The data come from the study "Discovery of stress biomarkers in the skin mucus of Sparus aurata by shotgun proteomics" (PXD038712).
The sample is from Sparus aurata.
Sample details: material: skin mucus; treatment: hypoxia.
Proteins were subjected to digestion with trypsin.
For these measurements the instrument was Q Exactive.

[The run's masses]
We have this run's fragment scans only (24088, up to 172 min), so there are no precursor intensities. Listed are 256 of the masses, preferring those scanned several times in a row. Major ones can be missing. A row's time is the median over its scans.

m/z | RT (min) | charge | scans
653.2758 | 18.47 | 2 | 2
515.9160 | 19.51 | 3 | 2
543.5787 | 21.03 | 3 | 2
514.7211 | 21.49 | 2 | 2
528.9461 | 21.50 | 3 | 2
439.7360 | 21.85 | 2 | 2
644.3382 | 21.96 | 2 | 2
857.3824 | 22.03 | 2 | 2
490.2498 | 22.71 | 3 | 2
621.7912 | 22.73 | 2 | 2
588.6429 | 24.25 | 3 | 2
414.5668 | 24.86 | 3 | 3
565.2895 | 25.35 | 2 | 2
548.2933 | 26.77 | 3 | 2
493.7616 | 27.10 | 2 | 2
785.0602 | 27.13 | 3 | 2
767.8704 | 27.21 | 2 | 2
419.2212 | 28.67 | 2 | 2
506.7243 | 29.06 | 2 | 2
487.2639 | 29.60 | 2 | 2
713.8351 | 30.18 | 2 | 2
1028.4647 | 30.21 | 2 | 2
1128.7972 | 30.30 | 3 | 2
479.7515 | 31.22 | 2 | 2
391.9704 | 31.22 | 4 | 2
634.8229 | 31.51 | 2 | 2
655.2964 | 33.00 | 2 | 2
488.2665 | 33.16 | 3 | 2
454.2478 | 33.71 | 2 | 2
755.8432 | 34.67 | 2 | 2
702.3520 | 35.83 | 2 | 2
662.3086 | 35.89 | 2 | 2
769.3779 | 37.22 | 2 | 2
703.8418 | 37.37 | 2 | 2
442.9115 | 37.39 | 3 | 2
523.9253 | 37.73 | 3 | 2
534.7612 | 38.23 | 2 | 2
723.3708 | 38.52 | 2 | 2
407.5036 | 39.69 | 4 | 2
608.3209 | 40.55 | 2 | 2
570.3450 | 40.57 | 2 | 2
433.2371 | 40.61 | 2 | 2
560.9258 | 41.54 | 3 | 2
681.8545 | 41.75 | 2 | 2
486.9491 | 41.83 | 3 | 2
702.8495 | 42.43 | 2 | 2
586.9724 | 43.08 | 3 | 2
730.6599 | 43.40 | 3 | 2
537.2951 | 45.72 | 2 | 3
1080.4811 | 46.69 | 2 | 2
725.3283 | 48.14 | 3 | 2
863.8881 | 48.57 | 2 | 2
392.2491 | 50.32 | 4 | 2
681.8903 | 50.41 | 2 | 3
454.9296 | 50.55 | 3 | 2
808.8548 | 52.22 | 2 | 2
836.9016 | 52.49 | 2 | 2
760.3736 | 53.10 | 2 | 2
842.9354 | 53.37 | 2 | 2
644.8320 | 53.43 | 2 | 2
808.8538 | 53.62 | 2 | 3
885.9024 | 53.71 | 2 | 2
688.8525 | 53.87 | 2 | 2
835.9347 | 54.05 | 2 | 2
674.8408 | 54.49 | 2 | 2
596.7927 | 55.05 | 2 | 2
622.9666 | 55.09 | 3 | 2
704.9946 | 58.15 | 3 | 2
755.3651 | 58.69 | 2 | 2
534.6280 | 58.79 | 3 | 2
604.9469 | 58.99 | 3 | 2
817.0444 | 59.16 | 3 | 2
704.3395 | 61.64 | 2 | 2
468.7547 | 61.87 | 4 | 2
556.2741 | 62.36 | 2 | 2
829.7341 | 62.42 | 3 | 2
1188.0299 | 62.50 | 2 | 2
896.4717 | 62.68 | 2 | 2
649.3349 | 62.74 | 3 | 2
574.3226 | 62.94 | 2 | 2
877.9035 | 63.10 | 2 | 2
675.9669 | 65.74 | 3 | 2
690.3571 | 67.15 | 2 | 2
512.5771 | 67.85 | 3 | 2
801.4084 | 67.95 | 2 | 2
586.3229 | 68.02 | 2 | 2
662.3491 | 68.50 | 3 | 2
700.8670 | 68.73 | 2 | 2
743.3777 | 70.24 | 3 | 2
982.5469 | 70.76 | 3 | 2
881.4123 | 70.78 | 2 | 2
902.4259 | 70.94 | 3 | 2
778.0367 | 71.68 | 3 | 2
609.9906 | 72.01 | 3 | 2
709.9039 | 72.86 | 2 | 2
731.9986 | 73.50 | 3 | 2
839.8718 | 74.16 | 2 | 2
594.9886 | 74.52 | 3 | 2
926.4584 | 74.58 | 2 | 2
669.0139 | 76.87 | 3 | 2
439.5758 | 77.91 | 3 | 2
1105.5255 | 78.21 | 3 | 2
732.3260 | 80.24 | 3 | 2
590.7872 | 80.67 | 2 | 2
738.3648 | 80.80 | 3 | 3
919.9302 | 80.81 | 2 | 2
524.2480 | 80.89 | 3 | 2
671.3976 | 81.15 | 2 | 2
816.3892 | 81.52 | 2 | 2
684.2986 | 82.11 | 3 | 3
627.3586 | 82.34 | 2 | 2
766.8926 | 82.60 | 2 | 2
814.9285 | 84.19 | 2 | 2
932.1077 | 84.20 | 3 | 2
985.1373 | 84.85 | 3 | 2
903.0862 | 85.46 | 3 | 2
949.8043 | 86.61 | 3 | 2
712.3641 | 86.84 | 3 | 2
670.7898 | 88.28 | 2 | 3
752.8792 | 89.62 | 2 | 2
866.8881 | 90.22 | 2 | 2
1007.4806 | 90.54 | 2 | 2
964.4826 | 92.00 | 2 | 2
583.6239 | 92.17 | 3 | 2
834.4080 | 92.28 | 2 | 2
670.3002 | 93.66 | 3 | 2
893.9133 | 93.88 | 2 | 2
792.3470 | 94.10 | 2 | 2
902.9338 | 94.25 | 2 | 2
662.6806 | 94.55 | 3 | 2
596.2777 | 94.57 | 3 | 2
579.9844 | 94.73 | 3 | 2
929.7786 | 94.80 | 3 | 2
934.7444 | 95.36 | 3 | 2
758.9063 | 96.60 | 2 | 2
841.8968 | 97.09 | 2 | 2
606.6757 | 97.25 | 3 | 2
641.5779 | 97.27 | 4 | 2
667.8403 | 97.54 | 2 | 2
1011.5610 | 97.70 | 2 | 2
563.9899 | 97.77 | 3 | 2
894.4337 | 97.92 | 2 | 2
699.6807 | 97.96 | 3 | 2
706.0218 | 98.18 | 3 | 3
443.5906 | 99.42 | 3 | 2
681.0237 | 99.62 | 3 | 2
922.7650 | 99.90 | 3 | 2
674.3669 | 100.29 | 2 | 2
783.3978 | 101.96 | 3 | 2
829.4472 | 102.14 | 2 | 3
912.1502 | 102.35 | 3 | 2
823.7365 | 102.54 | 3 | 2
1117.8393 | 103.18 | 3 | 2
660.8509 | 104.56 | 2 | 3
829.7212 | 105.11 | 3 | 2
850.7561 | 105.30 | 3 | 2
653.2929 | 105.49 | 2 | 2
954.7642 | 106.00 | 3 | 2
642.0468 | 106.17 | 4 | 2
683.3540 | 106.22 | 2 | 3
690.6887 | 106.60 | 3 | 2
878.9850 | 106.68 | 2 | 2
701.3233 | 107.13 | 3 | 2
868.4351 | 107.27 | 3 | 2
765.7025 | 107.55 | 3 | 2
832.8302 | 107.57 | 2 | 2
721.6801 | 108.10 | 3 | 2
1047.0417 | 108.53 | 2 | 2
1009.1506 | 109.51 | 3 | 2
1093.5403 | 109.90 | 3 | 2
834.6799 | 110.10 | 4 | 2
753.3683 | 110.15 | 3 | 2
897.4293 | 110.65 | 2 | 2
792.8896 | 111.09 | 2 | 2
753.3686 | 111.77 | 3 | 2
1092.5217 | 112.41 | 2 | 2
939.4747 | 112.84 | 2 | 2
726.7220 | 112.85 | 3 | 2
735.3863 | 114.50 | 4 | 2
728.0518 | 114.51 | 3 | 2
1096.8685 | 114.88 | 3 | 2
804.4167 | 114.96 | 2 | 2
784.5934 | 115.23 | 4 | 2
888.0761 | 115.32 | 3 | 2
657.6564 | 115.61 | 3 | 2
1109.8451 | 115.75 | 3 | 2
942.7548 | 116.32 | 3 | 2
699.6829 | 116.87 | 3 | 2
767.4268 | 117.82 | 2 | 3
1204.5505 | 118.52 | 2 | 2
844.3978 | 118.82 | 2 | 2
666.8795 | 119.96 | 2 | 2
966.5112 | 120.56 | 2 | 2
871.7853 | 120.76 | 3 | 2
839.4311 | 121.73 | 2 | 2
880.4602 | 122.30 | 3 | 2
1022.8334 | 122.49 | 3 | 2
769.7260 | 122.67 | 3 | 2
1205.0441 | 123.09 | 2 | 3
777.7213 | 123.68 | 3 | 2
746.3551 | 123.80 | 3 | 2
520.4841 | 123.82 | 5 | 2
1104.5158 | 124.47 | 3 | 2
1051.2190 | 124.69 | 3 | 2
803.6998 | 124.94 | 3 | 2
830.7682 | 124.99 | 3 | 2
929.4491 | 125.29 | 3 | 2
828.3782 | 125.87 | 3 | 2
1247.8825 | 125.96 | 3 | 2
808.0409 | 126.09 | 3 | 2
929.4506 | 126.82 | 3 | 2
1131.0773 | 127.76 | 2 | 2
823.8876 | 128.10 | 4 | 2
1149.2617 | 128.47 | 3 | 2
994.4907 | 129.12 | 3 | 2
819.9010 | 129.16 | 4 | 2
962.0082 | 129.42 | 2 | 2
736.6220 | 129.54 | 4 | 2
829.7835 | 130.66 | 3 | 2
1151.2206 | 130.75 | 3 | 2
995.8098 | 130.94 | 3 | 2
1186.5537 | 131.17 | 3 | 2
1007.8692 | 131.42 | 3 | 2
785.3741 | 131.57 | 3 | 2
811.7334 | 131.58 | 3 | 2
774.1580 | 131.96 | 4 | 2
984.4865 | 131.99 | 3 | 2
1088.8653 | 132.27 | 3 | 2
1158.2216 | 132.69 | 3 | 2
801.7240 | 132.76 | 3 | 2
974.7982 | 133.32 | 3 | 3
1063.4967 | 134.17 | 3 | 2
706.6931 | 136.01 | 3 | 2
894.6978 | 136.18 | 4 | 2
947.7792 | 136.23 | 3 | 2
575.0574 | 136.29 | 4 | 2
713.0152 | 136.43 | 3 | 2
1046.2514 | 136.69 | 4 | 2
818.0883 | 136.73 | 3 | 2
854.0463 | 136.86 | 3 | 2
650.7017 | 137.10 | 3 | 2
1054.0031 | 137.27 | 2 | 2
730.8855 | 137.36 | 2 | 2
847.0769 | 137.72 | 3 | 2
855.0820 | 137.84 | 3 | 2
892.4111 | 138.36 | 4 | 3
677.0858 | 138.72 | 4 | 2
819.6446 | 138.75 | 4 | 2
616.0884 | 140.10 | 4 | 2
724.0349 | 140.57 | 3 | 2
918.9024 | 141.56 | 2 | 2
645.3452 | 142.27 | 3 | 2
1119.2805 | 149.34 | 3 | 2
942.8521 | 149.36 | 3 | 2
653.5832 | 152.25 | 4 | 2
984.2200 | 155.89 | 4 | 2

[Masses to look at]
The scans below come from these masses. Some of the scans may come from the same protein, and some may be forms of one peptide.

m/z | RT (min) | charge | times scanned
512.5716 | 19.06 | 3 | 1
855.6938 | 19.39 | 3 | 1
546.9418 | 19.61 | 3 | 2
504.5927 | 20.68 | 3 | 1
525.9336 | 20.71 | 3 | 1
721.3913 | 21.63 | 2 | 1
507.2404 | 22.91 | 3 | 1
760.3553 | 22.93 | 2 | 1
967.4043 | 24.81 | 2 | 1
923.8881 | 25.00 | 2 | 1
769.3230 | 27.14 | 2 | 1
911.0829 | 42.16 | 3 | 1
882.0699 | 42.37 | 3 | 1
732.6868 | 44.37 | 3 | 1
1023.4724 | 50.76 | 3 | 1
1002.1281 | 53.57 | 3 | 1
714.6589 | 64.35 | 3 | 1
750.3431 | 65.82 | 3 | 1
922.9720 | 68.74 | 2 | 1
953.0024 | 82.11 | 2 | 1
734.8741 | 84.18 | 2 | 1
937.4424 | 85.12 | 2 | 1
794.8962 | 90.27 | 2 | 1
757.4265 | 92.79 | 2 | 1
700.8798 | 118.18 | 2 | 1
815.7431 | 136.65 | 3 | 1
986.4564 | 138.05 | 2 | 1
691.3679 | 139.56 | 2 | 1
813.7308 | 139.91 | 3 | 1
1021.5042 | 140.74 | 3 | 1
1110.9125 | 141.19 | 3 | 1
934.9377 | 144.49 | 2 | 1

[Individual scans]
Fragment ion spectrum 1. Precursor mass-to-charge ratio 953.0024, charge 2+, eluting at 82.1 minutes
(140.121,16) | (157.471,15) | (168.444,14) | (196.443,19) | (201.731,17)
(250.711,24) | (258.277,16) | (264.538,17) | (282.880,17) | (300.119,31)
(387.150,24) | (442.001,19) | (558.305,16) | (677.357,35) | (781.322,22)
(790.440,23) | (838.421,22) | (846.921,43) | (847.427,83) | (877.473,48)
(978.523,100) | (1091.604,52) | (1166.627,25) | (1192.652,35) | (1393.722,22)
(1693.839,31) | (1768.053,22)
Top candidate: VLPSDSNTLTSLTTASAAR
Match probability: 90%
Also possible: n/a
From: Inter-alpha-trypsin inhibitor heavy chain 2 (ITIH2, A0A671XUQ4)
Labelled peaks:
* 677.357 = y7
* 790.440 = y8
* 877.473 = y9
* 978.523 = y10
* 1091.604 = y11
* 1192.652 = y12
* 1393.722 = y14
* 846.921 = y17 2+
* 300.119 = internal-PSD
* 387.150 = internal-PSDS
* 847.427 = y17 2+ isotope

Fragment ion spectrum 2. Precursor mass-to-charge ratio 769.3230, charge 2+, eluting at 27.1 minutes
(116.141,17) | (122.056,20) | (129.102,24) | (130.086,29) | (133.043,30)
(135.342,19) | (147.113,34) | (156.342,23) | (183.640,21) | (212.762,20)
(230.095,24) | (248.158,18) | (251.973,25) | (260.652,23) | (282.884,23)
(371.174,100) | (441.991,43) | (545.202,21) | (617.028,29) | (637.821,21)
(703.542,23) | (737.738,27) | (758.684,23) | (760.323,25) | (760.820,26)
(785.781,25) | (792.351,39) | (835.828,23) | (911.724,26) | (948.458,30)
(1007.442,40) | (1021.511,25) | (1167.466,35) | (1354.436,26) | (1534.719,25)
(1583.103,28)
Top candidate: C(cam)PLC(cam)TNPTC(cam)GETK
Match probability: 90%
Also possible: n/a
From: Ferrochelatase (FECH, A0A671UZC8)
Labelled peaks:
* 147.113 = y1
* 248.158 = y2
* 792.351 = y7
* 1007.442 = y9
* 1167.466 = y10
* 371.174 = b3
* 129.102 = y1-H2O
* 130.086 = y1-NH3
* 133.043 = a1
* 230.095 = a2
* 760.323 = parent-H2O 2+
* 760.820 = parent-NH3 2+
* 545.202 = internal-PTC(cam)GE

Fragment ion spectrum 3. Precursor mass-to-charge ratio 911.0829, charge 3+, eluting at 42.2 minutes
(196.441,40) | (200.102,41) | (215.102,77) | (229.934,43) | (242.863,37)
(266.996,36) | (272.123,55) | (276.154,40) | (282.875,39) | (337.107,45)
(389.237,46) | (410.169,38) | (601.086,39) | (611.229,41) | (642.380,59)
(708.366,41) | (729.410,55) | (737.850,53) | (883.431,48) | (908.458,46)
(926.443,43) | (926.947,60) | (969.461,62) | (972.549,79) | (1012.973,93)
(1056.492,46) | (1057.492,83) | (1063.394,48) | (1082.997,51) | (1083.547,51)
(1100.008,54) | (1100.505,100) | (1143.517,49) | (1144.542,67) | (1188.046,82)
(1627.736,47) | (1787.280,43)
Top candidate: VDGSSSSSSSSSSSSWEQSRSPGVLEK
Match probability: 99%
Also possible: n/a
From: Ig-like domain-containing protein (A0A671WF22)
Labelled peaks:
* 276.154 = y2
* 389.237 = y3
* 642.380 = y6
* 729.410 = y7
* 972.549 = y9
* 708.366 = y12 2+
* 969.461 = y18 2+
* 1012.973 = y19 2+
* 1056.492 = y20 2+
* 1100.008 = y21 2+
* 1143.517 = y22 2+
* 215.102 = b2
* 272.123 = b3
* 1100.505 = y21 2+ isotope

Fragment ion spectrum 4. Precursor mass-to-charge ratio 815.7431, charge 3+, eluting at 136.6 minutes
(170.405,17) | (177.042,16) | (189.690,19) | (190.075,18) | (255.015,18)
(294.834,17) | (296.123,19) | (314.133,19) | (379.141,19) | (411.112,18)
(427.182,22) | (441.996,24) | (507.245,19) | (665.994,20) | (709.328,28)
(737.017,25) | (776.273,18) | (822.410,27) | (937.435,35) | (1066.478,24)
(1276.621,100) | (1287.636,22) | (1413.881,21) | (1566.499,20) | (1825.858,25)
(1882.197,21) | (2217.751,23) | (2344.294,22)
Top candidate: AAAETLSVPSELPIEDLC(cam)SLSSR
Match probability: 60%
Also possible: none of these (40%)
From: Conserved oligomeric Golgi complex subunit 3 (COG3, A0A671TR37), if the peptide is right
Labelled peaks:
* 709.328 = y6
* 822.410 = y7
* 937.435 = y8
* 1066.478 = y9
* 1276.621 = y11
* 296.123 = internal-PSE-H2O
* 314.133 = internal-PSE

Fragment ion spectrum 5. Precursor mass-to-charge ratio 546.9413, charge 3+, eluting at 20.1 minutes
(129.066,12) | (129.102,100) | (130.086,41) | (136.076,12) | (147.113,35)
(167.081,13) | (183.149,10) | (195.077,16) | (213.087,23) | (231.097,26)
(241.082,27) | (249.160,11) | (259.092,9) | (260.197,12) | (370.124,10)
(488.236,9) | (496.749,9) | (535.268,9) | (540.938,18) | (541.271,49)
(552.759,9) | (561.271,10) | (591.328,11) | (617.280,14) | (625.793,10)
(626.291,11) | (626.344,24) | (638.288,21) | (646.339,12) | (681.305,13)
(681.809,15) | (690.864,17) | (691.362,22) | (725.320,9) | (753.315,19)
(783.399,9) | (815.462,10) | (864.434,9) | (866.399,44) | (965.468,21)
Top candidate: EEEAQRIHEEQLK
Match probability: 99%
Also possible: n/a
From: Eukaryotic translation initiation factor 3 subunit A (EIF3A, A0A671XTV4)
Labelled peaks:
* 147.113 = y1
* 260.197 = y2
* 646.339 = y5
* 783.399 = y6
* 626.344 = y10 2+
* 690.864 = y11 2+
* 259.092 = b2
* 129.102 = y1-H2O
* 130.086 = y1-NH3
* 241.082 = b2-H2O
* 370.124 = b3-H2O
* 725.320 = b6-H2O
* 488.236 = b8-H2O 2+
* 552.759 = b9-H2O 2+
* 617.280 = b10-H2O 2+
* 681.305 = b11-H2O 2+
* 231.097 = a2
* 540.938 = parent-H2O 3+
* 681.809 = b11-H2O 2+ isotope
* 691.362 = y11 2+ isotope

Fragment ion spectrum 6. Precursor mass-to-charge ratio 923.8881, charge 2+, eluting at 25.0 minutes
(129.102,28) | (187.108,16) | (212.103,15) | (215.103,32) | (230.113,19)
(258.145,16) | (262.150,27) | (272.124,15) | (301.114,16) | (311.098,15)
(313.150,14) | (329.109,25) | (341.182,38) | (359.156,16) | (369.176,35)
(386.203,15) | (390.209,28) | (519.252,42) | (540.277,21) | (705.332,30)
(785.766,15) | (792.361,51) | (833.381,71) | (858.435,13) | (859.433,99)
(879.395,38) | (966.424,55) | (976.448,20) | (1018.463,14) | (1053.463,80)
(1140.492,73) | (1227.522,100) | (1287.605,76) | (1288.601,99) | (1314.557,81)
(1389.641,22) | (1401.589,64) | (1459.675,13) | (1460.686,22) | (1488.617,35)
Top candidate: VDGSSSSSSSSSSWEQSR
Match probability: 99%
Also possible: n/a
From: a variant or close relative of Ig-like domain-containing protein (A0A671WF22)
Labelled peaks:
* 262.150 = y2
* 390.209 = y3
* 519.252 = y4
* 705.332 = y5
* 792.361 = y6
* 879.395 = y7
* 966.424 = y8
* 1053.463 = y9
* 1140.492 = y10
* 1227.522 = y11
* 1314.557 = y12
* 1401.589 = y13
* 1488.617 = y14
* 215.103 = b2
* 272.124 = b3
* 359.156 = b4
* 187.108 = a2
Another precursor seems to contribute: QTGVATPTAGQPQC(cam)EATK, 2+, precursor 922.94. Ions: b2 230.113, b4 386.203, y7 833.381, y9 1018.463, y12 1287.605, y14 1459.675

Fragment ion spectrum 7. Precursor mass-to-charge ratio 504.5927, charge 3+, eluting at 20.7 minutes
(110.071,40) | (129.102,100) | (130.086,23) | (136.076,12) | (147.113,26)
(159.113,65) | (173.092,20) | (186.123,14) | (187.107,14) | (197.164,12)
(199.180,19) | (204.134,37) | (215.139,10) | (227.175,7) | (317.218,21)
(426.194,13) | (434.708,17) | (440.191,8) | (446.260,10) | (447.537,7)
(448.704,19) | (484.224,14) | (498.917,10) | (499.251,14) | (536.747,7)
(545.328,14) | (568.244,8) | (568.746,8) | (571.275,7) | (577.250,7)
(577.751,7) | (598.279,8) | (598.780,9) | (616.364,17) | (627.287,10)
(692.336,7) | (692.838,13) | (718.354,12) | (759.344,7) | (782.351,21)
Top candidate: KLENC(cam)NHAVELGK
Match probability: 99%
Also possible: n/a
From: Plastin-3 (PLS3, A0A671X3K8)
Labelled peaks:
* 147.113 = y1
* 204.134 = y2
* 317.218 = y3
* 159.113 = y3 2+
* 446.260 = y4
* 545.328 = y5
* 616.364 = y6
* 571.275 = y10 2+
* 692.336 = y12 2+
* 759.344 = b6
* 448.704 = b7 2+
* 484.224 = b8 2+
* 598.279 = b10 2+
* 129.102 = y1-H2O
* 130.086 = y1-NH3
* 186.123 = y2-H2O
* 187.107 = y2-NH3
* 627.287 = b5-H2O
* 440.191 = b7-NH3 2+
* 498.917 = parent-NH3 3+
* 110.071 = imm H
* 499.251 = parent-NH3 3+ isotope
* 598.780 = b10 2+ isotope

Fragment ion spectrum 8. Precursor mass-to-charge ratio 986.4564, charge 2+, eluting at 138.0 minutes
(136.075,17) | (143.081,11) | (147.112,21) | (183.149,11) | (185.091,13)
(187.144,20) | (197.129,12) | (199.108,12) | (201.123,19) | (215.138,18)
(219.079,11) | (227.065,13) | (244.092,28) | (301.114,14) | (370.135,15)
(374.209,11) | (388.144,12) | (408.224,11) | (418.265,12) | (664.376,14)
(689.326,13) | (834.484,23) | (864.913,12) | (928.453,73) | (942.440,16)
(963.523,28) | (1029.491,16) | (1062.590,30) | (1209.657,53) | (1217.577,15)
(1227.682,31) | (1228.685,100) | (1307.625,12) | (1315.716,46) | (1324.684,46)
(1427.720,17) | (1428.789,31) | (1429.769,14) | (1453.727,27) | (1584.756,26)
Top candidate: DQGSMEDFVEGLRVFDK
Match probability: 99%
Also possible: n/a
From: EF-hand domain-containing protein (zgc:153867, A0A671X1Q3)
Labelled peaks:
* 147.112 = y1
* 664.376 = y5
* 834.484 = y7
* 963.523 = y8
* 1062.590 = y9
* 1209.657 = y10
* 1324.684 = y11
* 1453.727 = y12
* 1584.756 = y13
* 864.913 = y15 2+
* 244.092 = b2
* 301.114 = b3
* 388.144 = b4
* 227.065 = b2-NH3
* 370.135 = b4-H2O

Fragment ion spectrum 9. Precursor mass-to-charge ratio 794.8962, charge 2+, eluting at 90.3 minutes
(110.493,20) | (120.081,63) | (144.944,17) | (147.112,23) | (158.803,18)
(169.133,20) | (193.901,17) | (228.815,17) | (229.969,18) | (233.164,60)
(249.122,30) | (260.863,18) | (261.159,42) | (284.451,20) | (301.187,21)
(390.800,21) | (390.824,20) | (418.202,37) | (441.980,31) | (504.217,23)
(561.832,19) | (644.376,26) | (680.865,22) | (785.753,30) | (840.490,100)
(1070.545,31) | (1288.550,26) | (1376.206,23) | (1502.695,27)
Top candidate: IFEEDDPVLIENR
Match probability: 90%
Also possible: n/a
From: Uncharacterized protein (LOC115573999, A0A671WVG5)
Labelled peaks:
* 418.202 = y3
* 644.376 = y5
* 840.490 = y7
* 1070.545 = y9
* 261.159 = b2
* 233.164 = a2
* 120.081 = imm F

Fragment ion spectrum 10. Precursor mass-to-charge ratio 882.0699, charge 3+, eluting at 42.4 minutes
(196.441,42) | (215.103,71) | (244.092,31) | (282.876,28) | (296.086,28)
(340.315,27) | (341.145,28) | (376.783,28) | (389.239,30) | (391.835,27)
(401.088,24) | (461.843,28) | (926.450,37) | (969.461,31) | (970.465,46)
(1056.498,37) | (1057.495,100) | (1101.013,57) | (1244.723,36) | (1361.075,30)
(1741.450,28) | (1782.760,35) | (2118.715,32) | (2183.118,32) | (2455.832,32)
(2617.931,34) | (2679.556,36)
Top candidate: VDGSSSSSSSSSSSWEQSRSPGVLEK
Match probability: 60%
Also possible: none of these (40%)
From: a variant or close relative of Ig-like domain-containing protein (A0A671WF22), if the peptide is right
Labelled peaks:
* 389.239 = y3
* 969.461 = y18 2+
* 1056.498 = y20 2+
* 215.103 = b2
* 341.145 = b4-H2O

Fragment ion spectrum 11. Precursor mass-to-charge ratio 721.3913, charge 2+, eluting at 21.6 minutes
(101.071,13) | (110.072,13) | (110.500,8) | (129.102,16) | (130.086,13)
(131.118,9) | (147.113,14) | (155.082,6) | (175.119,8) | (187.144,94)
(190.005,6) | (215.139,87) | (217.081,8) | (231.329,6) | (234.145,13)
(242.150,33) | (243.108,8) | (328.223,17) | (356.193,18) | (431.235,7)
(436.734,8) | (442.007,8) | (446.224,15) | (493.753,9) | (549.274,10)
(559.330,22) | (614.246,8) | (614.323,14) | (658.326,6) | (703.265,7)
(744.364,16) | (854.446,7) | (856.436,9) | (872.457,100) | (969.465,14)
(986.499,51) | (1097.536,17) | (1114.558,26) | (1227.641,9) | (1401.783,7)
Top candidate: TIIQNPTDQQRK
Match probability: 99%
Also possible: n/a
From: Proliferation-associated 2G4, a (PA2G4, A0A671WCM6)
Labelled peaks:
* 147.113 = y1
* 559.330 = y4
* 872.457 = y7
* 436.734 = y7 2+
* 986.499 = y8
* 493.753 = y8 2+
* 1114.558 = y9
* 1227.641 = y10
* 614.323 = y10 2+
* 215.139 = b2
* 328.223 = b3
* 129.102 = y1-H2O
* 130.086 = y1-NH3
* 854.446 = y7-H2O
* 969.465 = y8-NH3
* 1097.536 = y9-NH3
* 549.274 = y9-NH3 2+
* 187.144 = a2
* 217.081 = internal-TD
* 242.150 = internal-IQ
* 243.108 = internal-QN
* 356.193 = internal-IQN
* 101.071 = imm Q

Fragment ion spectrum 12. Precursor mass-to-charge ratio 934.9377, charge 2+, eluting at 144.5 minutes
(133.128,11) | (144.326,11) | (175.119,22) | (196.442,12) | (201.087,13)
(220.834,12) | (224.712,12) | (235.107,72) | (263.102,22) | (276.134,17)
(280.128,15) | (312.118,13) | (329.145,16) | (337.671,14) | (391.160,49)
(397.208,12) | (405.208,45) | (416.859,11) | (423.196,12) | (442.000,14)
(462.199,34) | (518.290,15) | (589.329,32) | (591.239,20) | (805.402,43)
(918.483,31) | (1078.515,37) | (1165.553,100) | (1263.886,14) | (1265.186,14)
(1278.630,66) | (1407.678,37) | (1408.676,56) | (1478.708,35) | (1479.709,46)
Top candidate: DFQAELSC(cam)LSEAITER
Match probability: 99%
Also possible: n/a
From: Uncharacterized protein (LOC115573999, A0A671WVG5)
Labelled peaks:
* 175.119 = y1
* 405.208 = y3
* 518.290 = y4
* 589.329 = y5
* 805.402 = y7
* 918.483 = y8
* 1078.515 = y9
* 1165.553 = y10
* 1278.630 = y11
* 1407.678 = y12
* 1478.708 = y13
* 263.102 = b2
* 391.160 = b3
* 462.199 = b4
* 591.239 = b5
* 235.107 = a2
* 201.087 = internal-AE
* 276.134 = internal-FQ
* 329.145 = internal-QAE
* 1408.676 = y12 isotope
* 1479.709 = y13 isotope

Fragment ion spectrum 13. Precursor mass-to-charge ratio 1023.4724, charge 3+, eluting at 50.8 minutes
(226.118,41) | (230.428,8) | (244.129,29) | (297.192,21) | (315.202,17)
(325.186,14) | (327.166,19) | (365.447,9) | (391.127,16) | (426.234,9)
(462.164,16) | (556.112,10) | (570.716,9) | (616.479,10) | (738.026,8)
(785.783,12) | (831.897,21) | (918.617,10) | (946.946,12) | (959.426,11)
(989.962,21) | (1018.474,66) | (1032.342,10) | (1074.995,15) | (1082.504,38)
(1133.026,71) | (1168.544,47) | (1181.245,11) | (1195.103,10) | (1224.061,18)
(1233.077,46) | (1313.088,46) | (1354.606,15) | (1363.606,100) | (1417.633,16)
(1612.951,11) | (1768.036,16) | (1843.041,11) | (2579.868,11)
Top candidate: VGSVTC(cam)EATQGSQTPVSETLRRDQC(cam)SQS
Match probability: 90%
Also possible: n/a
From: Ig-like domain-containing protein (A0A671WF22)
Labelled peaks:
* 831.897 = y14 2+
* 989.962 = y17 2+
* 1018.474 = y18 2+
* 1082.504 = y19 2+
* 1133.026 = y20 2+
* 1168.544 = y21 2+
* 1233.077 = y22 2+
* 1313.088 = y23 2+
* 1363.606 = y24 2+
* 244.129 = b3
* 1224.061 = y22-H2O 2+
* 1354.606 = y24-H2O 2+
* 226.118 = b3-H2O
* 325.186 = b4-H2O
* 426.234 = b5-H2O
* 327.166 = internal-QTP
* 391.127 = internal-TC(cam)E
* 462.164 = internal-TC(cam)EA

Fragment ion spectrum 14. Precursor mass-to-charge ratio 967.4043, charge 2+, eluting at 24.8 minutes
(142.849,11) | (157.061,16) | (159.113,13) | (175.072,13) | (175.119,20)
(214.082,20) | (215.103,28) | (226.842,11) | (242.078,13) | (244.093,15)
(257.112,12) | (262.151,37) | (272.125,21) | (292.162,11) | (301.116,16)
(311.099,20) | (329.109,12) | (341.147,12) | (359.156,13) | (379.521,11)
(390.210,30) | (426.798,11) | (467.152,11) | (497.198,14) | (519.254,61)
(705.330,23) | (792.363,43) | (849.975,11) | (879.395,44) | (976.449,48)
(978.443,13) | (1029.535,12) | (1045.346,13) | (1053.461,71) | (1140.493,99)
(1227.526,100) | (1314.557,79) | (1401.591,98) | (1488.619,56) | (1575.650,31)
Top candidate: VDGSSSSSSSSSSSWEQSR
Match probability: 99%
Also possible: n/a
From: a variant or close relative of Ig-like domain-containing protein (A0A671WF22)
Labelled peaks:
* 175.119 = y1
* 262.151 = y2
* 390.210 = y3
* 519.254 = y4
* 705.330 = y5
* 792.363 = y6
* 879.395 = y7
* 1053.461 = y9
* 1140.493 = y10
* 1227.526 = y11
* 1314.557 = y12
* 1401.591 = y13
* 1488.619 = y14
* 1575.650 = y15
* 215.103 = b2
* 272.125 = b3
* 359.156 = b4
* 341.147 = b4-H2O
* 157.061 = internal-SS-H2O
* 175.072 = internal-SS

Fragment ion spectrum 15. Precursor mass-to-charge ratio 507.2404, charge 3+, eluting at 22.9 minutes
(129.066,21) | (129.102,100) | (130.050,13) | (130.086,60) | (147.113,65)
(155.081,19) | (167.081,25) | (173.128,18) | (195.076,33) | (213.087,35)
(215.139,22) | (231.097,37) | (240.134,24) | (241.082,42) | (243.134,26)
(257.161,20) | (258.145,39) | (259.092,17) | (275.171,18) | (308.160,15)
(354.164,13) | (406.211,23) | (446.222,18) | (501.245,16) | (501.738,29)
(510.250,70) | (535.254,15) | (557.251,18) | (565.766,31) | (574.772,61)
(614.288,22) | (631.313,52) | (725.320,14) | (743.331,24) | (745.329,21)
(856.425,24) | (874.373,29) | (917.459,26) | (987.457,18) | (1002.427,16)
Top candidate: EELEQREAEMQK
Match probability: 99%
Also possible: n/a
From: Eukaryotic translation initiation factor 3 subunit A (EIF3A, A0A671XTV4)
Labelled peaks:
* 147.113 = y1
* 275.171 = y2
* 406.211 = y3
* 535.254 = y4
* 446.222 = y7 2+
* 510.250 = y8 2+
* 574.772 = y9 2+
* 631.313 = y10 2+
* 259.092 = b2
* 129.102 = y1-H2O
* 130.086 = y1-NH3
* 257.161 = y2-H2O
* 258.145 = y2-NH3
* 501.738 = y8-NH3 2+
* 565.766 = y9-H2O 2+
* 241.082 = b2-H2O
* 354.164 = b3-H2O
* 231.097 = a2
* 215.139 = internal-EL-CO
* 243.134 = internal-EL

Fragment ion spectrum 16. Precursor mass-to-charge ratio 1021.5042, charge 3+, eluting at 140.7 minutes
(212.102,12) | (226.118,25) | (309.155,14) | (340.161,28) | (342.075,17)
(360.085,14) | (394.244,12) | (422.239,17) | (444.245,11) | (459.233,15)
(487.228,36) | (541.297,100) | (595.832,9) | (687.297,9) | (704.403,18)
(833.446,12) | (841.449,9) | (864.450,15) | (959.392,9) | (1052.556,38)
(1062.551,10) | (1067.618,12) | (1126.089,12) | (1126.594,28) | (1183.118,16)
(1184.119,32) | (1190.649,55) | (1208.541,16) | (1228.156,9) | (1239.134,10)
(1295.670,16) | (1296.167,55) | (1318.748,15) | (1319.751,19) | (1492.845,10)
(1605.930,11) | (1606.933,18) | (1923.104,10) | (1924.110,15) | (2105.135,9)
Top candidate: C(pyrocam)SELPQNFPVTEEMVKPFLEGGSSLRK
Match probability: 40%
Also possible: none of these (60%)
From: Uncharacterized protein (LOC115573999, A0A671WVG5), if the peptide is right
Labelled peaks:
* 704.403 = y7
* 833.446 = y8
* 1190.649 = y11
* 595.832 = y11 2+
* 1318.748 = y12
* 1052.556 = y19 2+
* 1126.089 = y20 2+
* 1183.118 = y21 2+
* 1295.670 = y23 2+
* 360.085 = b3
* 959.392 = b8
* 342.075 = b3-H2O
* 340.161 = internal-PQN
* 487.228 = internal-PQNF
* 687.297 = internal-PVTEEM
* 1126.594 = y20 2+ isotope
* 1319.751 = y12 isotope

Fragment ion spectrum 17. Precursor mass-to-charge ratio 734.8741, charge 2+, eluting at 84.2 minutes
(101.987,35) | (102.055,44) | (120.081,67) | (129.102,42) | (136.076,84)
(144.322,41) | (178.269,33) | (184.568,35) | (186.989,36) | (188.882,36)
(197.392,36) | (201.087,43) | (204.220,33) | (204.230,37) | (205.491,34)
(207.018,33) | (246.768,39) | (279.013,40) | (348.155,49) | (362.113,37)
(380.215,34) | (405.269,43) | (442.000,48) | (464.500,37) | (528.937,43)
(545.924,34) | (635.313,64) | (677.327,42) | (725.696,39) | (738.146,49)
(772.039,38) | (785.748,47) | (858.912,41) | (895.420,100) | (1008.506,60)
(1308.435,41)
Top candidate: EAFLLFDRTGDGK
Match probability: 90%
Also possible: n/a
From: EF-hand domain-containing protein (zgc:153867, A0A671X1Q3)
Labelled peaks:
* 895.420 = y8
* 1008.506 = y9
* 201.087 = b2
* 348.155 = b3
* 129.102 = y1-H2O
* 102.055 = a1
* 120.081 = imm F

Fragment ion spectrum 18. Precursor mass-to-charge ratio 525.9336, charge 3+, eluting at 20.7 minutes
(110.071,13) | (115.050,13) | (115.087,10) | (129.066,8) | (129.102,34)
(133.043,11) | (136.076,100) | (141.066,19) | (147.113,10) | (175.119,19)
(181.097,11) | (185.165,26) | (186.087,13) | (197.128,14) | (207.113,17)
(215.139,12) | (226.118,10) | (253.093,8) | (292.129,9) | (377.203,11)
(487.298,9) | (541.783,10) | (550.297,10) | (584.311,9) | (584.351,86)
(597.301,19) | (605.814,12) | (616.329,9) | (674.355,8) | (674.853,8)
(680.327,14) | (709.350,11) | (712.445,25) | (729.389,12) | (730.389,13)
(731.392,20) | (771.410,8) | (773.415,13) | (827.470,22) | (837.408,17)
Top candidate: GGAYQDR(cit)DKPAQIR
Match probability: 90%
Also possible: n/a
From: T-complex protein 1 subunit delta (CCT4, A0A671TEU4)
Labelled peaks:
* 175.119 = y1
* 487.298 = y4
* 584.351 = y5
* 712.445 = y6
* 827.470 = y7
* 550.297 = y9 2+
* 115.050 = b2
* 186.087 = b3
* 541.783 = y9-NH3 2+
* 605.814 = y10-NH3 2+
* 129.066 = internal-GA
* 292.129 = internal-YQ
* 136.076 = imm Y

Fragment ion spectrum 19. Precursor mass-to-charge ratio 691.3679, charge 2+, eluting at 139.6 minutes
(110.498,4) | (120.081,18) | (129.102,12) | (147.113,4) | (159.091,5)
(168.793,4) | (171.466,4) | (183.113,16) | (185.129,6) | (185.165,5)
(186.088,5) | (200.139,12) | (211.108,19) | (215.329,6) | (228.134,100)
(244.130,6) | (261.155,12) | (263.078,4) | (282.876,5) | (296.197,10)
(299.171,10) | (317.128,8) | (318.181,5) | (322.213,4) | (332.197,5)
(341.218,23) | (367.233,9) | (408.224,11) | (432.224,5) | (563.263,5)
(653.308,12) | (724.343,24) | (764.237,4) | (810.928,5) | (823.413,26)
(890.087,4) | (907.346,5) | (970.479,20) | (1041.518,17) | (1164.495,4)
Top candidate: LNLAFVANMFNK
Match probability: 99%
Also possible: n/a
From: Plastin-3 (PLS3, A0A671X3K8)
Labelled peaks:
* 147.113 = y1
* 261.155 = y2
* 408.224 = y3
* 653.308 = y5
* 724.343 = y6
* 823.413 = y7
* 970.479 = y8
* 1041.518 = y9
* 228.134 = b2
* 341.218 = b3
* 129.102 = y1-H2O
* 244.130 = y2-NH3
* 211.108 = b2-NH3
* 200.139 = a2
* 185.129 = internal-LA
* 186.088 = internal-AN
* 299.171 = internal-NLA
* 317.128 = internal-ANM
* 318.181 = internal-AFV
* 332.197 = internal-LAF
* 432.224 = internal-FVAN
* 120.081 = imm F

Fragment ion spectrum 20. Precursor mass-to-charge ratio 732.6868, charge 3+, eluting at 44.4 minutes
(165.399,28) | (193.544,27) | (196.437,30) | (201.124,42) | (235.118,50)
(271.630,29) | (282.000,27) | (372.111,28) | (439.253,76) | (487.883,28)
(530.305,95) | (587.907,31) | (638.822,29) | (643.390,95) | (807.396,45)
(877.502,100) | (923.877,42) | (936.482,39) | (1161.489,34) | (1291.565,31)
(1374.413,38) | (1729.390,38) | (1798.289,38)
Top candidate: QMERDESVGESAPHIANIGR
Match probability: 60%
Also possible: none of these (40%)
From: F-actin-capping protein subunit beta (CAPZB, A0A671TJJ0), if the peptide is right
Labelled peaks:
* 530.305 = y5
* 643.390 = y6
* 877.502 = y8
* 439.253 = y8 2+
* 1161.489 = b10

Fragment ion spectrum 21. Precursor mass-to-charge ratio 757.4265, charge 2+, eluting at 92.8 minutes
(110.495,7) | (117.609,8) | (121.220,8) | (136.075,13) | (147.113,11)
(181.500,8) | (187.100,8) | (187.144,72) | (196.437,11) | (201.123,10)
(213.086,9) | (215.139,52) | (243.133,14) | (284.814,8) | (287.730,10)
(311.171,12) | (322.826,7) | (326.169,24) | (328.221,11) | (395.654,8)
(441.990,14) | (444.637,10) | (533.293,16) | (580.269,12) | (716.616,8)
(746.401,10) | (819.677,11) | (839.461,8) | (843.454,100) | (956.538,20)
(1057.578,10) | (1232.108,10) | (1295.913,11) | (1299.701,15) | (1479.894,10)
Top candidate: TILETLPNVGETVK
Match probability: 99%
Also possible: n/a
From: Uncharacterized protein (LOC115573999, A0A671WVG5)
Labelled peaks:
* 147.113 = y1
* 533.293 = y5
* 746.401 = y7
* 843.454 = y8
* 956.538 = y9
* 1057.578 = y10
* 1299.701 = y12
* 215.139 = b2
* 328.221 = b3
* 187.144 = a2
* 201.123 = internal-TV
* 243.133 = internal-LE
* 311.171 = internal-PNV

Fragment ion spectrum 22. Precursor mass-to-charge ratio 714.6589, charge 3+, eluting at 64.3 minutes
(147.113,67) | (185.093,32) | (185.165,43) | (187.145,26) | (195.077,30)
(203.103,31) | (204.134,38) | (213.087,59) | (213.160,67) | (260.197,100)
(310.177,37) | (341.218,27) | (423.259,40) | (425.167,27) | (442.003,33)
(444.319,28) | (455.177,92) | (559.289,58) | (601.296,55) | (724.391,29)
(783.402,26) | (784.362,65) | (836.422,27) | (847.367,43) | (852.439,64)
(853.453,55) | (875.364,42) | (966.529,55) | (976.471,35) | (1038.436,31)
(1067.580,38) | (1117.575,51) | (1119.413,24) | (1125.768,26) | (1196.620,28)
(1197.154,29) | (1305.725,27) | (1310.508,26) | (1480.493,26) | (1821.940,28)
Top candidate: TRDDLNC(cam)YQEQC(cam)DAILK
Match probability: 99%
Also possible: n/a
From: Conserved oligomeric Golgi complex subunit 3 (COG3, A0A671TR37)
Labelled peaks:
* 147.113 = y1
* 260.197 = y2
* 187.145 = y3 2+
* 444.319 = y4
* 976.471 = y8
* 601.296 = b5
* 875.364 = b7
* 1038.436 = b8

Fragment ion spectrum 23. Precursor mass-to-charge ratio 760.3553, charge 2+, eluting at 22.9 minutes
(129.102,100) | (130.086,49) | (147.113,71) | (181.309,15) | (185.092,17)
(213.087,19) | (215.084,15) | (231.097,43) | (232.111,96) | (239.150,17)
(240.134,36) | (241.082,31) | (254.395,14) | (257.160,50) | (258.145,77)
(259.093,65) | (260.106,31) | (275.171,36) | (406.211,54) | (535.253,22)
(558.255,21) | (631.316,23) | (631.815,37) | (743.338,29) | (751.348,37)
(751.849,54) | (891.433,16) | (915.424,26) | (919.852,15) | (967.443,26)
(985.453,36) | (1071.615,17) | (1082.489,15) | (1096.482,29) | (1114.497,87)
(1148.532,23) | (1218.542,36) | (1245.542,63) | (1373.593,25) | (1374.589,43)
The same neutral mass as scan 15, in a different charge state and at about the same time. Shared peaks include that scan's b2, y1, y2, y3, y4 and y10 2+.
Top candidate: EELEQREAEMQK
Match probability: 99%
Also possible: n/a
From: Eukaryotic translation initiation factor 3 subunit A (EIF3A, A0A671XTV4)
Labelled peaks:
* 147.113 = y1
* 275.171 = y2
* 406.211 = y3
* 535.253 = y4
* 891.433 = y7
* 1148.532 = y9
* 631.316 = y10 2+
* 259.093 = b2
* 985.453 = b8
* 1114.497 = b9
* 1245.542 = b10
* 1373.593 = b11
* 129.102 = y1-H2O
* 130.086 = y1-NH3
* 257.160 = y2-H2O
* 258.145 = y2-NH3
* 241.082 = b2-H2O
* 967.443 = b8-H2O
* 1096.482 = b9-H2O
* 231.097 = a2
* 751.348 = parent-H2O 2+
* 751.849 = parent-NH3 2+
* 232.111 = internal-MQ-CO
* 260.106 = internal-MQ

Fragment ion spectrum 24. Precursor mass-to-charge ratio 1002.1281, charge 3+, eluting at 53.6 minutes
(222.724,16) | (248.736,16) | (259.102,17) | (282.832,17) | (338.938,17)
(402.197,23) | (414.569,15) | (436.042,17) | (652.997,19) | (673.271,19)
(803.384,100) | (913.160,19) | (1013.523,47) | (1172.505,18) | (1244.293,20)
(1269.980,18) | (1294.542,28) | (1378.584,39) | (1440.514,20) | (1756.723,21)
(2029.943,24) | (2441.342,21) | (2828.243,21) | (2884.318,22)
Top candidate: SGENEVFSGREGEPSSPGTSPLPPSSNSSK
Match probability: 60%
Also possible: none of these (40%)
From: Eukaryotic translation initiation factor 4B (EIF4B, A0A671XHA2), if the peptide is right
Labelled peaks:
* 803.384 = y8
* 402.197 = y8 2+
* 1013.523 = y10
* 1378.584 = b13

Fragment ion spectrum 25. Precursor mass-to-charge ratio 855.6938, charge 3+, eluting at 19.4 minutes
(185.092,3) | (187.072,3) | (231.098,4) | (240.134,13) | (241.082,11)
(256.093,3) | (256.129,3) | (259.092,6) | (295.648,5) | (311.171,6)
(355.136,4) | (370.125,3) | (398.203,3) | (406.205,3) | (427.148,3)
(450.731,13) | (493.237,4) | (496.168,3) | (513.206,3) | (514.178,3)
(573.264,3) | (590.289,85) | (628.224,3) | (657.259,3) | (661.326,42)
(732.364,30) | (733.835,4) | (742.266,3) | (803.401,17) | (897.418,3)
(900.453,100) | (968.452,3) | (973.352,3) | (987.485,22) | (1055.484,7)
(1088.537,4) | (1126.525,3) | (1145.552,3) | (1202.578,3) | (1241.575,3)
Top candidate: EEEGSGGGGGSSGSGGGGGGTSPAAAPSSGSR
Match probability: 90%
Also possible: n/a
From: Eukaryotic translation initiation factor 4B (EIF4B, A0A671XHA2)
Labelled peaks:
* 406.205 = y4
* 493.237 = y5
* 590.289 = y6
* 295.648 = y6 2+
* 661.326 = y7
* 732.364 = y8
* 803.401 = y9
* 900.453 = y10
* 450.731 = y10 2+
* 987.485 = y11
* 1088.537 = y12
* 1145.552 = y13
* 1202.578 = y14
* 259.092 = b2
* 573.264 = y6-NH3
* 241.082 = b2-H2O
* 370.125 = b3-H2O
* 427.148 = b4-H2O
* 514.178 = b5-H2O
* 628.224 = b7-H2O
* 742.266 = b9-H2O
* 973.352 = b12-H2O
* 231.098 = a2
* 185.092 = internal-SP
* 187.072 = internal-EG
* 240.134 = internal-PAA
* 256.129 = internal-SPA
* 311.171 = internal-PAAA

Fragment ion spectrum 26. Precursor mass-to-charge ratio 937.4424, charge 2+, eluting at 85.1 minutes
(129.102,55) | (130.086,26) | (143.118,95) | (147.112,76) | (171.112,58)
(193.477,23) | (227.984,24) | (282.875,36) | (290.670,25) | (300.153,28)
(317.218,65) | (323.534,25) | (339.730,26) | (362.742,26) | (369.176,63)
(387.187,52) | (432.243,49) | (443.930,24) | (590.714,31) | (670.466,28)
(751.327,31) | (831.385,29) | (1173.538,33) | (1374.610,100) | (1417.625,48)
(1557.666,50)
Top candidate: GLESISNFYC(cam)RDDGLK
Match probability: 99%
Also possible: n/a
From: Uncharacterized protein (LOC115573999, A0A671WVG5)
Labelled peaks:
* 147.112 = y1
* 317.218 = y3
* 432.243 = y4
* 1173.538 = y9
* 1374.610 = y11
* 171.112 = b2
* 300.153 = b3
* 387.187 = b4
* 1557.666 = b13
* 129.102 = y1-H2O
* 130.086 = y1-NH3
* 369.176 = b4-H2O
* 831.385 = b8-NH3
* 143.118 = a2

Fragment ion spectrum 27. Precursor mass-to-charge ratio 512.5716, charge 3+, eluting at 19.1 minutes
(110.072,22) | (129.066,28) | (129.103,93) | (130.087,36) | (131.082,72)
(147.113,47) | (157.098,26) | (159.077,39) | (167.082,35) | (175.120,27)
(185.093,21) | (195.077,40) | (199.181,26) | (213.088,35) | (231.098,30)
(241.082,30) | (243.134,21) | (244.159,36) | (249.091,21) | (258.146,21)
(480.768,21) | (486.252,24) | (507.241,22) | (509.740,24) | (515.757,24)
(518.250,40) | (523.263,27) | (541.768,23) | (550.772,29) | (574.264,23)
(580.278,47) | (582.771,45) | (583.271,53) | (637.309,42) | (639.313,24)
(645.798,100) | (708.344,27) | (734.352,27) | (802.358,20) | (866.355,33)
Relative to scan 15, the neutral mass is about 15.99 Da heavier. Shared peaks include that scan's y1. Moved by the same mass, divided by the ion's charge: scan 15's y8 2+ to 518.250, y9 2+ to 582.771, y10 2+ to 639.313.
Top candidate: EELEQREAEM(ox)QK
Match probability: 90%
Also possible: n/a
From: Eukaryotic translation initiation factor 3 subunit A (EIF3A, A0A671XTV4)
Labelled peaks:
* 147.113 = y1
* 518.250 = y8 2+
* 582.771 = y9 2+
* 639.313 = y10 2+
* 129.103 = y1-H2O
* 130.087 = y1-NH3
* 258.146 = y2-NH3
* 486.252 = y8-CH4SO 2+
* 509.740 = y8-NH3 2+
* 550.772 = y9-CH4SO 2+
* 574.264 = y9-NH3 2+
* 241.082 = b2-H2O
* 231.098 = a2
* 583.271 = y9 2+ isotope

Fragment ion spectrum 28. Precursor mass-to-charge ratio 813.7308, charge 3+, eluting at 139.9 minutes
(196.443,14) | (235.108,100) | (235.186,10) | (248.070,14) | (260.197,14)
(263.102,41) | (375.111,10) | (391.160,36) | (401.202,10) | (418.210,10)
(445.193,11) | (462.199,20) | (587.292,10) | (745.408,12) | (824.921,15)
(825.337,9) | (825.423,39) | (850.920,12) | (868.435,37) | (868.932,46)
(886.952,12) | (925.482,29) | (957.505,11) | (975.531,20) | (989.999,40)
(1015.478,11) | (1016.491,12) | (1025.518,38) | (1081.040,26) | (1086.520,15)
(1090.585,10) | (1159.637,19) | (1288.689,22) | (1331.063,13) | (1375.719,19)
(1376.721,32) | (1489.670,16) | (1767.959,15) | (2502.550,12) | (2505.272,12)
Against scan 12, the neutral mass is about 570.31 Da heavier. Recurring here: scan 12's b2, b3 and b4. Moved by the same mass: that scan's y3 to 975.531 (y8 here), y5 to 1159.637 (y10 here), y7 to 1375.719 (y12 here).
Top candidate: DFQAELSC(cam)LSEAITERNSQLK
Match probability: 99%
Also possible: n/a
From: Uncharacterized protein (LOC115573999, A0A671WVG5)
Labelled peaks:
* 260.197 = y2
* 975.531 = y8
* 1159.637 = y10
* 1288.689 = y11
* 1375.719 = y12
* 824.921 = y14 2+
* 868.435 = y15 2+
* 263.102 = b2
* 391.160 = b3
* 462.199 = b4
* 957.505 = y8-H2O
* 235.108 = a2
* 248.070 = internal-SC(cam)
* 401.202 = internal-AELS
* 868.932 = y15 2+ isotope

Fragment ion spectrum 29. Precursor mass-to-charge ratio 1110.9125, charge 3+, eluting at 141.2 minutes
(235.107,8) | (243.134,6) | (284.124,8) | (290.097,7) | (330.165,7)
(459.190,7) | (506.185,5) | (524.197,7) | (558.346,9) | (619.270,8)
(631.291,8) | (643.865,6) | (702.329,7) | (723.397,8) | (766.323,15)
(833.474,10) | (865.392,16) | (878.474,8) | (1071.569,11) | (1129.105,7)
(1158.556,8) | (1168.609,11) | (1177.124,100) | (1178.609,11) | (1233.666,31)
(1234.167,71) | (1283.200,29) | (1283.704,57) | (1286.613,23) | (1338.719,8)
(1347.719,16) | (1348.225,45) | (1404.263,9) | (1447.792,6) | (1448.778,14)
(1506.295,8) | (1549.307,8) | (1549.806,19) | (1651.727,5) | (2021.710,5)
Top candidate: AYSDSLEVIPSTLAENAGLNPISTVTELRNR
Match probability: 90%
Also possible: n/a
From: T-complex protein 1 subunit delta (CCT4, A0A671TEU4)
Labelled peaks:
* 558.346 = y4
* 1177.124 = y22 2+
* 1233.666 = y23 2+
* 1283.200 = y24 2+
* 1347.719 = y25 2+
* 1404.263 = y26 2+
* 235.107 = b2
* 524.197 = b5
* 766.323 = b7
* 865.392 = b8
* 1168.609 = y22-NH3 2+
* 1338.719 = y25-H2O 2+
* 506.185 = b5-H2O
* 619.270 = b6-H2O
* 243.134 = internal-LE
* 290.097 = internal-SDS
* 330.165 = internal-SLE
* 1234.167 = y23 2+ isotope
* 1283.704 = y24 2+ isotope
* 1348.225 = y25 2+ isotope

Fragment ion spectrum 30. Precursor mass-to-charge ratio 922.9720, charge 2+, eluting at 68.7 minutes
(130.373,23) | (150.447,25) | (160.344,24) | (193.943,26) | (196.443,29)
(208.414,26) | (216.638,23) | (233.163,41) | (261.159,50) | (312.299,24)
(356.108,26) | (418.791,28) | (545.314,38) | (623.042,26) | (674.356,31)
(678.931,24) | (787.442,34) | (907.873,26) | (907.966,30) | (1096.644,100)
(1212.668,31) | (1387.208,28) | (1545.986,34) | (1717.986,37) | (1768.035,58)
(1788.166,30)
Compared with scan 9, this peptide measures about 256.15 Da heavier. Shared peaks include scan 9's b2. Moved by the same mass: that scan's y3 to 674.356 (y5 here), y7 to 1096.644 (y9 here).
Top candidate: IFEEDDPVLIENRQK
Match probability: 90%
Also possible: n/a
From: Uncharacterized protein (LOC115573999, A0A671WVG5)
Labelled peaks:
* 545.314 = y4
* 674.356 = y5
* 787.442 = y6
* 1096.644 = y9
* 261.159 = b2
* 233.163 = a2

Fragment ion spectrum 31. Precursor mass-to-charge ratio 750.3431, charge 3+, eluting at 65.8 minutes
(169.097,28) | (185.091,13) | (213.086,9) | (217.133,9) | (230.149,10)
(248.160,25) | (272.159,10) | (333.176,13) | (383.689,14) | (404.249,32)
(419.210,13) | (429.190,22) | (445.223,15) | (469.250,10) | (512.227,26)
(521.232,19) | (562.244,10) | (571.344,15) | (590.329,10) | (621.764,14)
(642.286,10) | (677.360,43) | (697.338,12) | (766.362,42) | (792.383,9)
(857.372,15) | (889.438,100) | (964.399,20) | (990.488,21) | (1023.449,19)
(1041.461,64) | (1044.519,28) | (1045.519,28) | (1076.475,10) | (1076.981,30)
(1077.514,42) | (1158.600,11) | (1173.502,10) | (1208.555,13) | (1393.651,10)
Top candidate: no confident match

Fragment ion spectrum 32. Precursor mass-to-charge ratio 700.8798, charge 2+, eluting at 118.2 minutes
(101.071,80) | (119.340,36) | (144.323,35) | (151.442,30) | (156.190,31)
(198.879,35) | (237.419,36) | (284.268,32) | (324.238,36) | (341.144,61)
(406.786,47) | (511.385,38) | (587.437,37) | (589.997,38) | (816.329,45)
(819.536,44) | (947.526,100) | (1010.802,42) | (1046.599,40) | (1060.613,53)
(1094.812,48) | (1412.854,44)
Top candidate: DPQIDQFLVVAR
Match probability: 60%
Also possible: none of these (40%)
From: Metastasis associated 1 family, member 2 (MTA2, A0A671XI21), if the peptide is right
Labelled peaks:
* 947.526 = y8
* 1060.613 = y9
* 341.144 = b3
* 101.071 = imm Q

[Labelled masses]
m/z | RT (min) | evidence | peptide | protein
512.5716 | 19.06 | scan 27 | EELEQREAEM(ox)QK | EIF3A
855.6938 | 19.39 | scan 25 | EEEGSGGGGGSSGSGGGGGGTSPAAAPSSGSR | EIF4B
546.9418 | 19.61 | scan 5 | EEEAQRIHEEQLK | EIF3A
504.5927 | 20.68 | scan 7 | KLENC(cam)NHAVELGK | PLS3
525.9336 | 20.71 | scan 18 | GGAYQDR(cit)DKPAQIR | CCT4
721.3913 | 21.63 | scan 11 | TIIQNPTDQQRK | PA2G4
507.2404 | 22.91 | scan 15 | EELEQREAEMQK | EIF3A
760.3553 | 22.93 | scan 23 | EELEQREAEMQK | EIF3A
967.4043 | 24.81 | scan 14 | VDGSSSSSSSSSSSWEQSR | a variant or close relative of Ig-like domain-containing protein (A0A671WF22)
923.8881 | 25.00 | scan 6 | VDGSSSSSSSSSSWEQSR | a variant or close relative of Ig-like domain-containing protein (A0A671WF22)
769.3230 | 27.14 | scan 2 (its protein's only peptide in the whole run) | C(cam)PLC(cam)TNPTC(cam)GETK | FECH (rests on one peptide)
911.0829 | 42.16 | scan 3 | VDGSSSSSSSSSSSSWEQSRSPGVLEK | Ig-like domain-containing protein (A0A671WF22)
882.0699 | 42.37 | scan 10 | VDGSSSSSSSSSSSWEQSRSPGVLEK (uncertain) | a variant or close relative of Ig-like domain-containing protein (A0A671WF22), if the peptide is right
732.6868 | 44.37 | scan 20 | QMERDESVGESAPHIANIGR (uncertain) | CAPZB, if the peptide is right
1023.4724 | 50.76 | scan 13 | VGSVTC(cam)EATQGSQTPVSETLRRDQC(cam)SQS | Ig-like domain-containing protein (A0A671WF22)
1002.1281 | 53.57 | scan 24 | SGENEVFSGREGEPSSPGTSPLPPSSNSSK (uncertain) | EIF4B, if the peptide is right
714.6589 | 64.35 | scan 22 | TRDDLNC(cam)YQEQC(cam)DAILK | COG3
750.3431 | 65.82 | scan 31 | unknown | -
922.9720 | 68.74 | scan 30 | IFEEDDPVLIENRQK | Uncharacterized protein (A0A671WVG5)
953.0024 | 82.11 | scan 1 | VLPSDSNTLTSLTTASAAR | ITIH2
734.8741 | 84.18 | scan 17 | EAFLLFDRTGDGK | EF-hand domain-containing protein (A0A671X1Q3)
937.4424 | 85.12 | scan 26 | GLESISNFYC(cam)RDDGLK | Uncharacterized protein (A0A671WVG5)
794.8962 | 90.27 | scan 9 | IFEEDDPVLIENR | Uncharacterized protein (A0A671WVG5)
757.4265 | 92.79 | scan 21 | TILETLPNVGETVK | Uncharacterized protein (A0A671WVG5)
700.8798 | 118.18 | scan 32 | DPQIDQFLVVAR (uncertain) | MTA2, if the peptide is right
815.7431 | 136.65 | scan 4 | AAAETLSVPSELPIEDLC(cam)SLSSR (uncertain) | COG3, if the peptide is right
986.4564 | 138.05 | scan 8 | DQGSMEDFVEGLRVFDK | EF-hand domain-containing protein (A0A671X1Q3)
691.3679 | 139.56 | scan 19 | LNLAFVANMFNK | PLS3
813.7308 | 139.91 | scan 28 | DFQAELSC(cam)LSEAITERNSQLK | Uncharacterized protein (A0A671WVG5)
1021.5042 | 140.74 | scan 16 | C(pyrocam)SELPQNFPVTEEMVKPFLEGGSSLRK (only a guess) | Uncharacterized protein (A0A671WVG5), if the peptide is right
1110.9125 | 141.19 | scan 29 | AYSDSLEVIPSTLAENAGLNPISTVTELRNR | CCT4
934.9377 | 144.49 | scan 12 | DFQAELSC(cam)LSEAITER | Uncharacterized protein (A0A671WVG5)

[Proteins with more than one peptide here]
- Scans 3, 6, 13 and 14: 4 peptides of Ig-like domain-containing protein (A0A671WF22) or of its close relatives. Scan 10 may belong here too.
- Scans 5, 15, 23 and 27: 2 peptides of Eukaryotic translation initiation factor 3 subunit A (EIF3A, A0A671XTV4). These scans cover residues 592-603 and 811-823 of its 1231 residues.
- Scans 7 and 19: 2 peptides of Plastin-3 (PLS3, A0A671X3K8). These scans cover residues 361-372 and 455-467 of its 627 residues.
- Scans 8 and 17: 2 peptides of EF-hand domain-containing protein (zgc:153867, A0A671X1Q3). These scans cover residues 72-84 and 140-156 of its 209 residues.
- Scans 9, 12, 21, 26, 28 and 30: 6 peptides of Uncharacterized protein (LOC115573999, A0A671WVG5). These scans cover residues 177-191, 484-499, 608-621 and 658-678 of its 695 residues. Scan 16 may belong here too.
- Scans 18 and 29: 2 peptides of T-complex protein 1 subunit delta (CCT4, A0A671TEU4). These scans cover residues 23-36 and 455-485 of its 541 residues.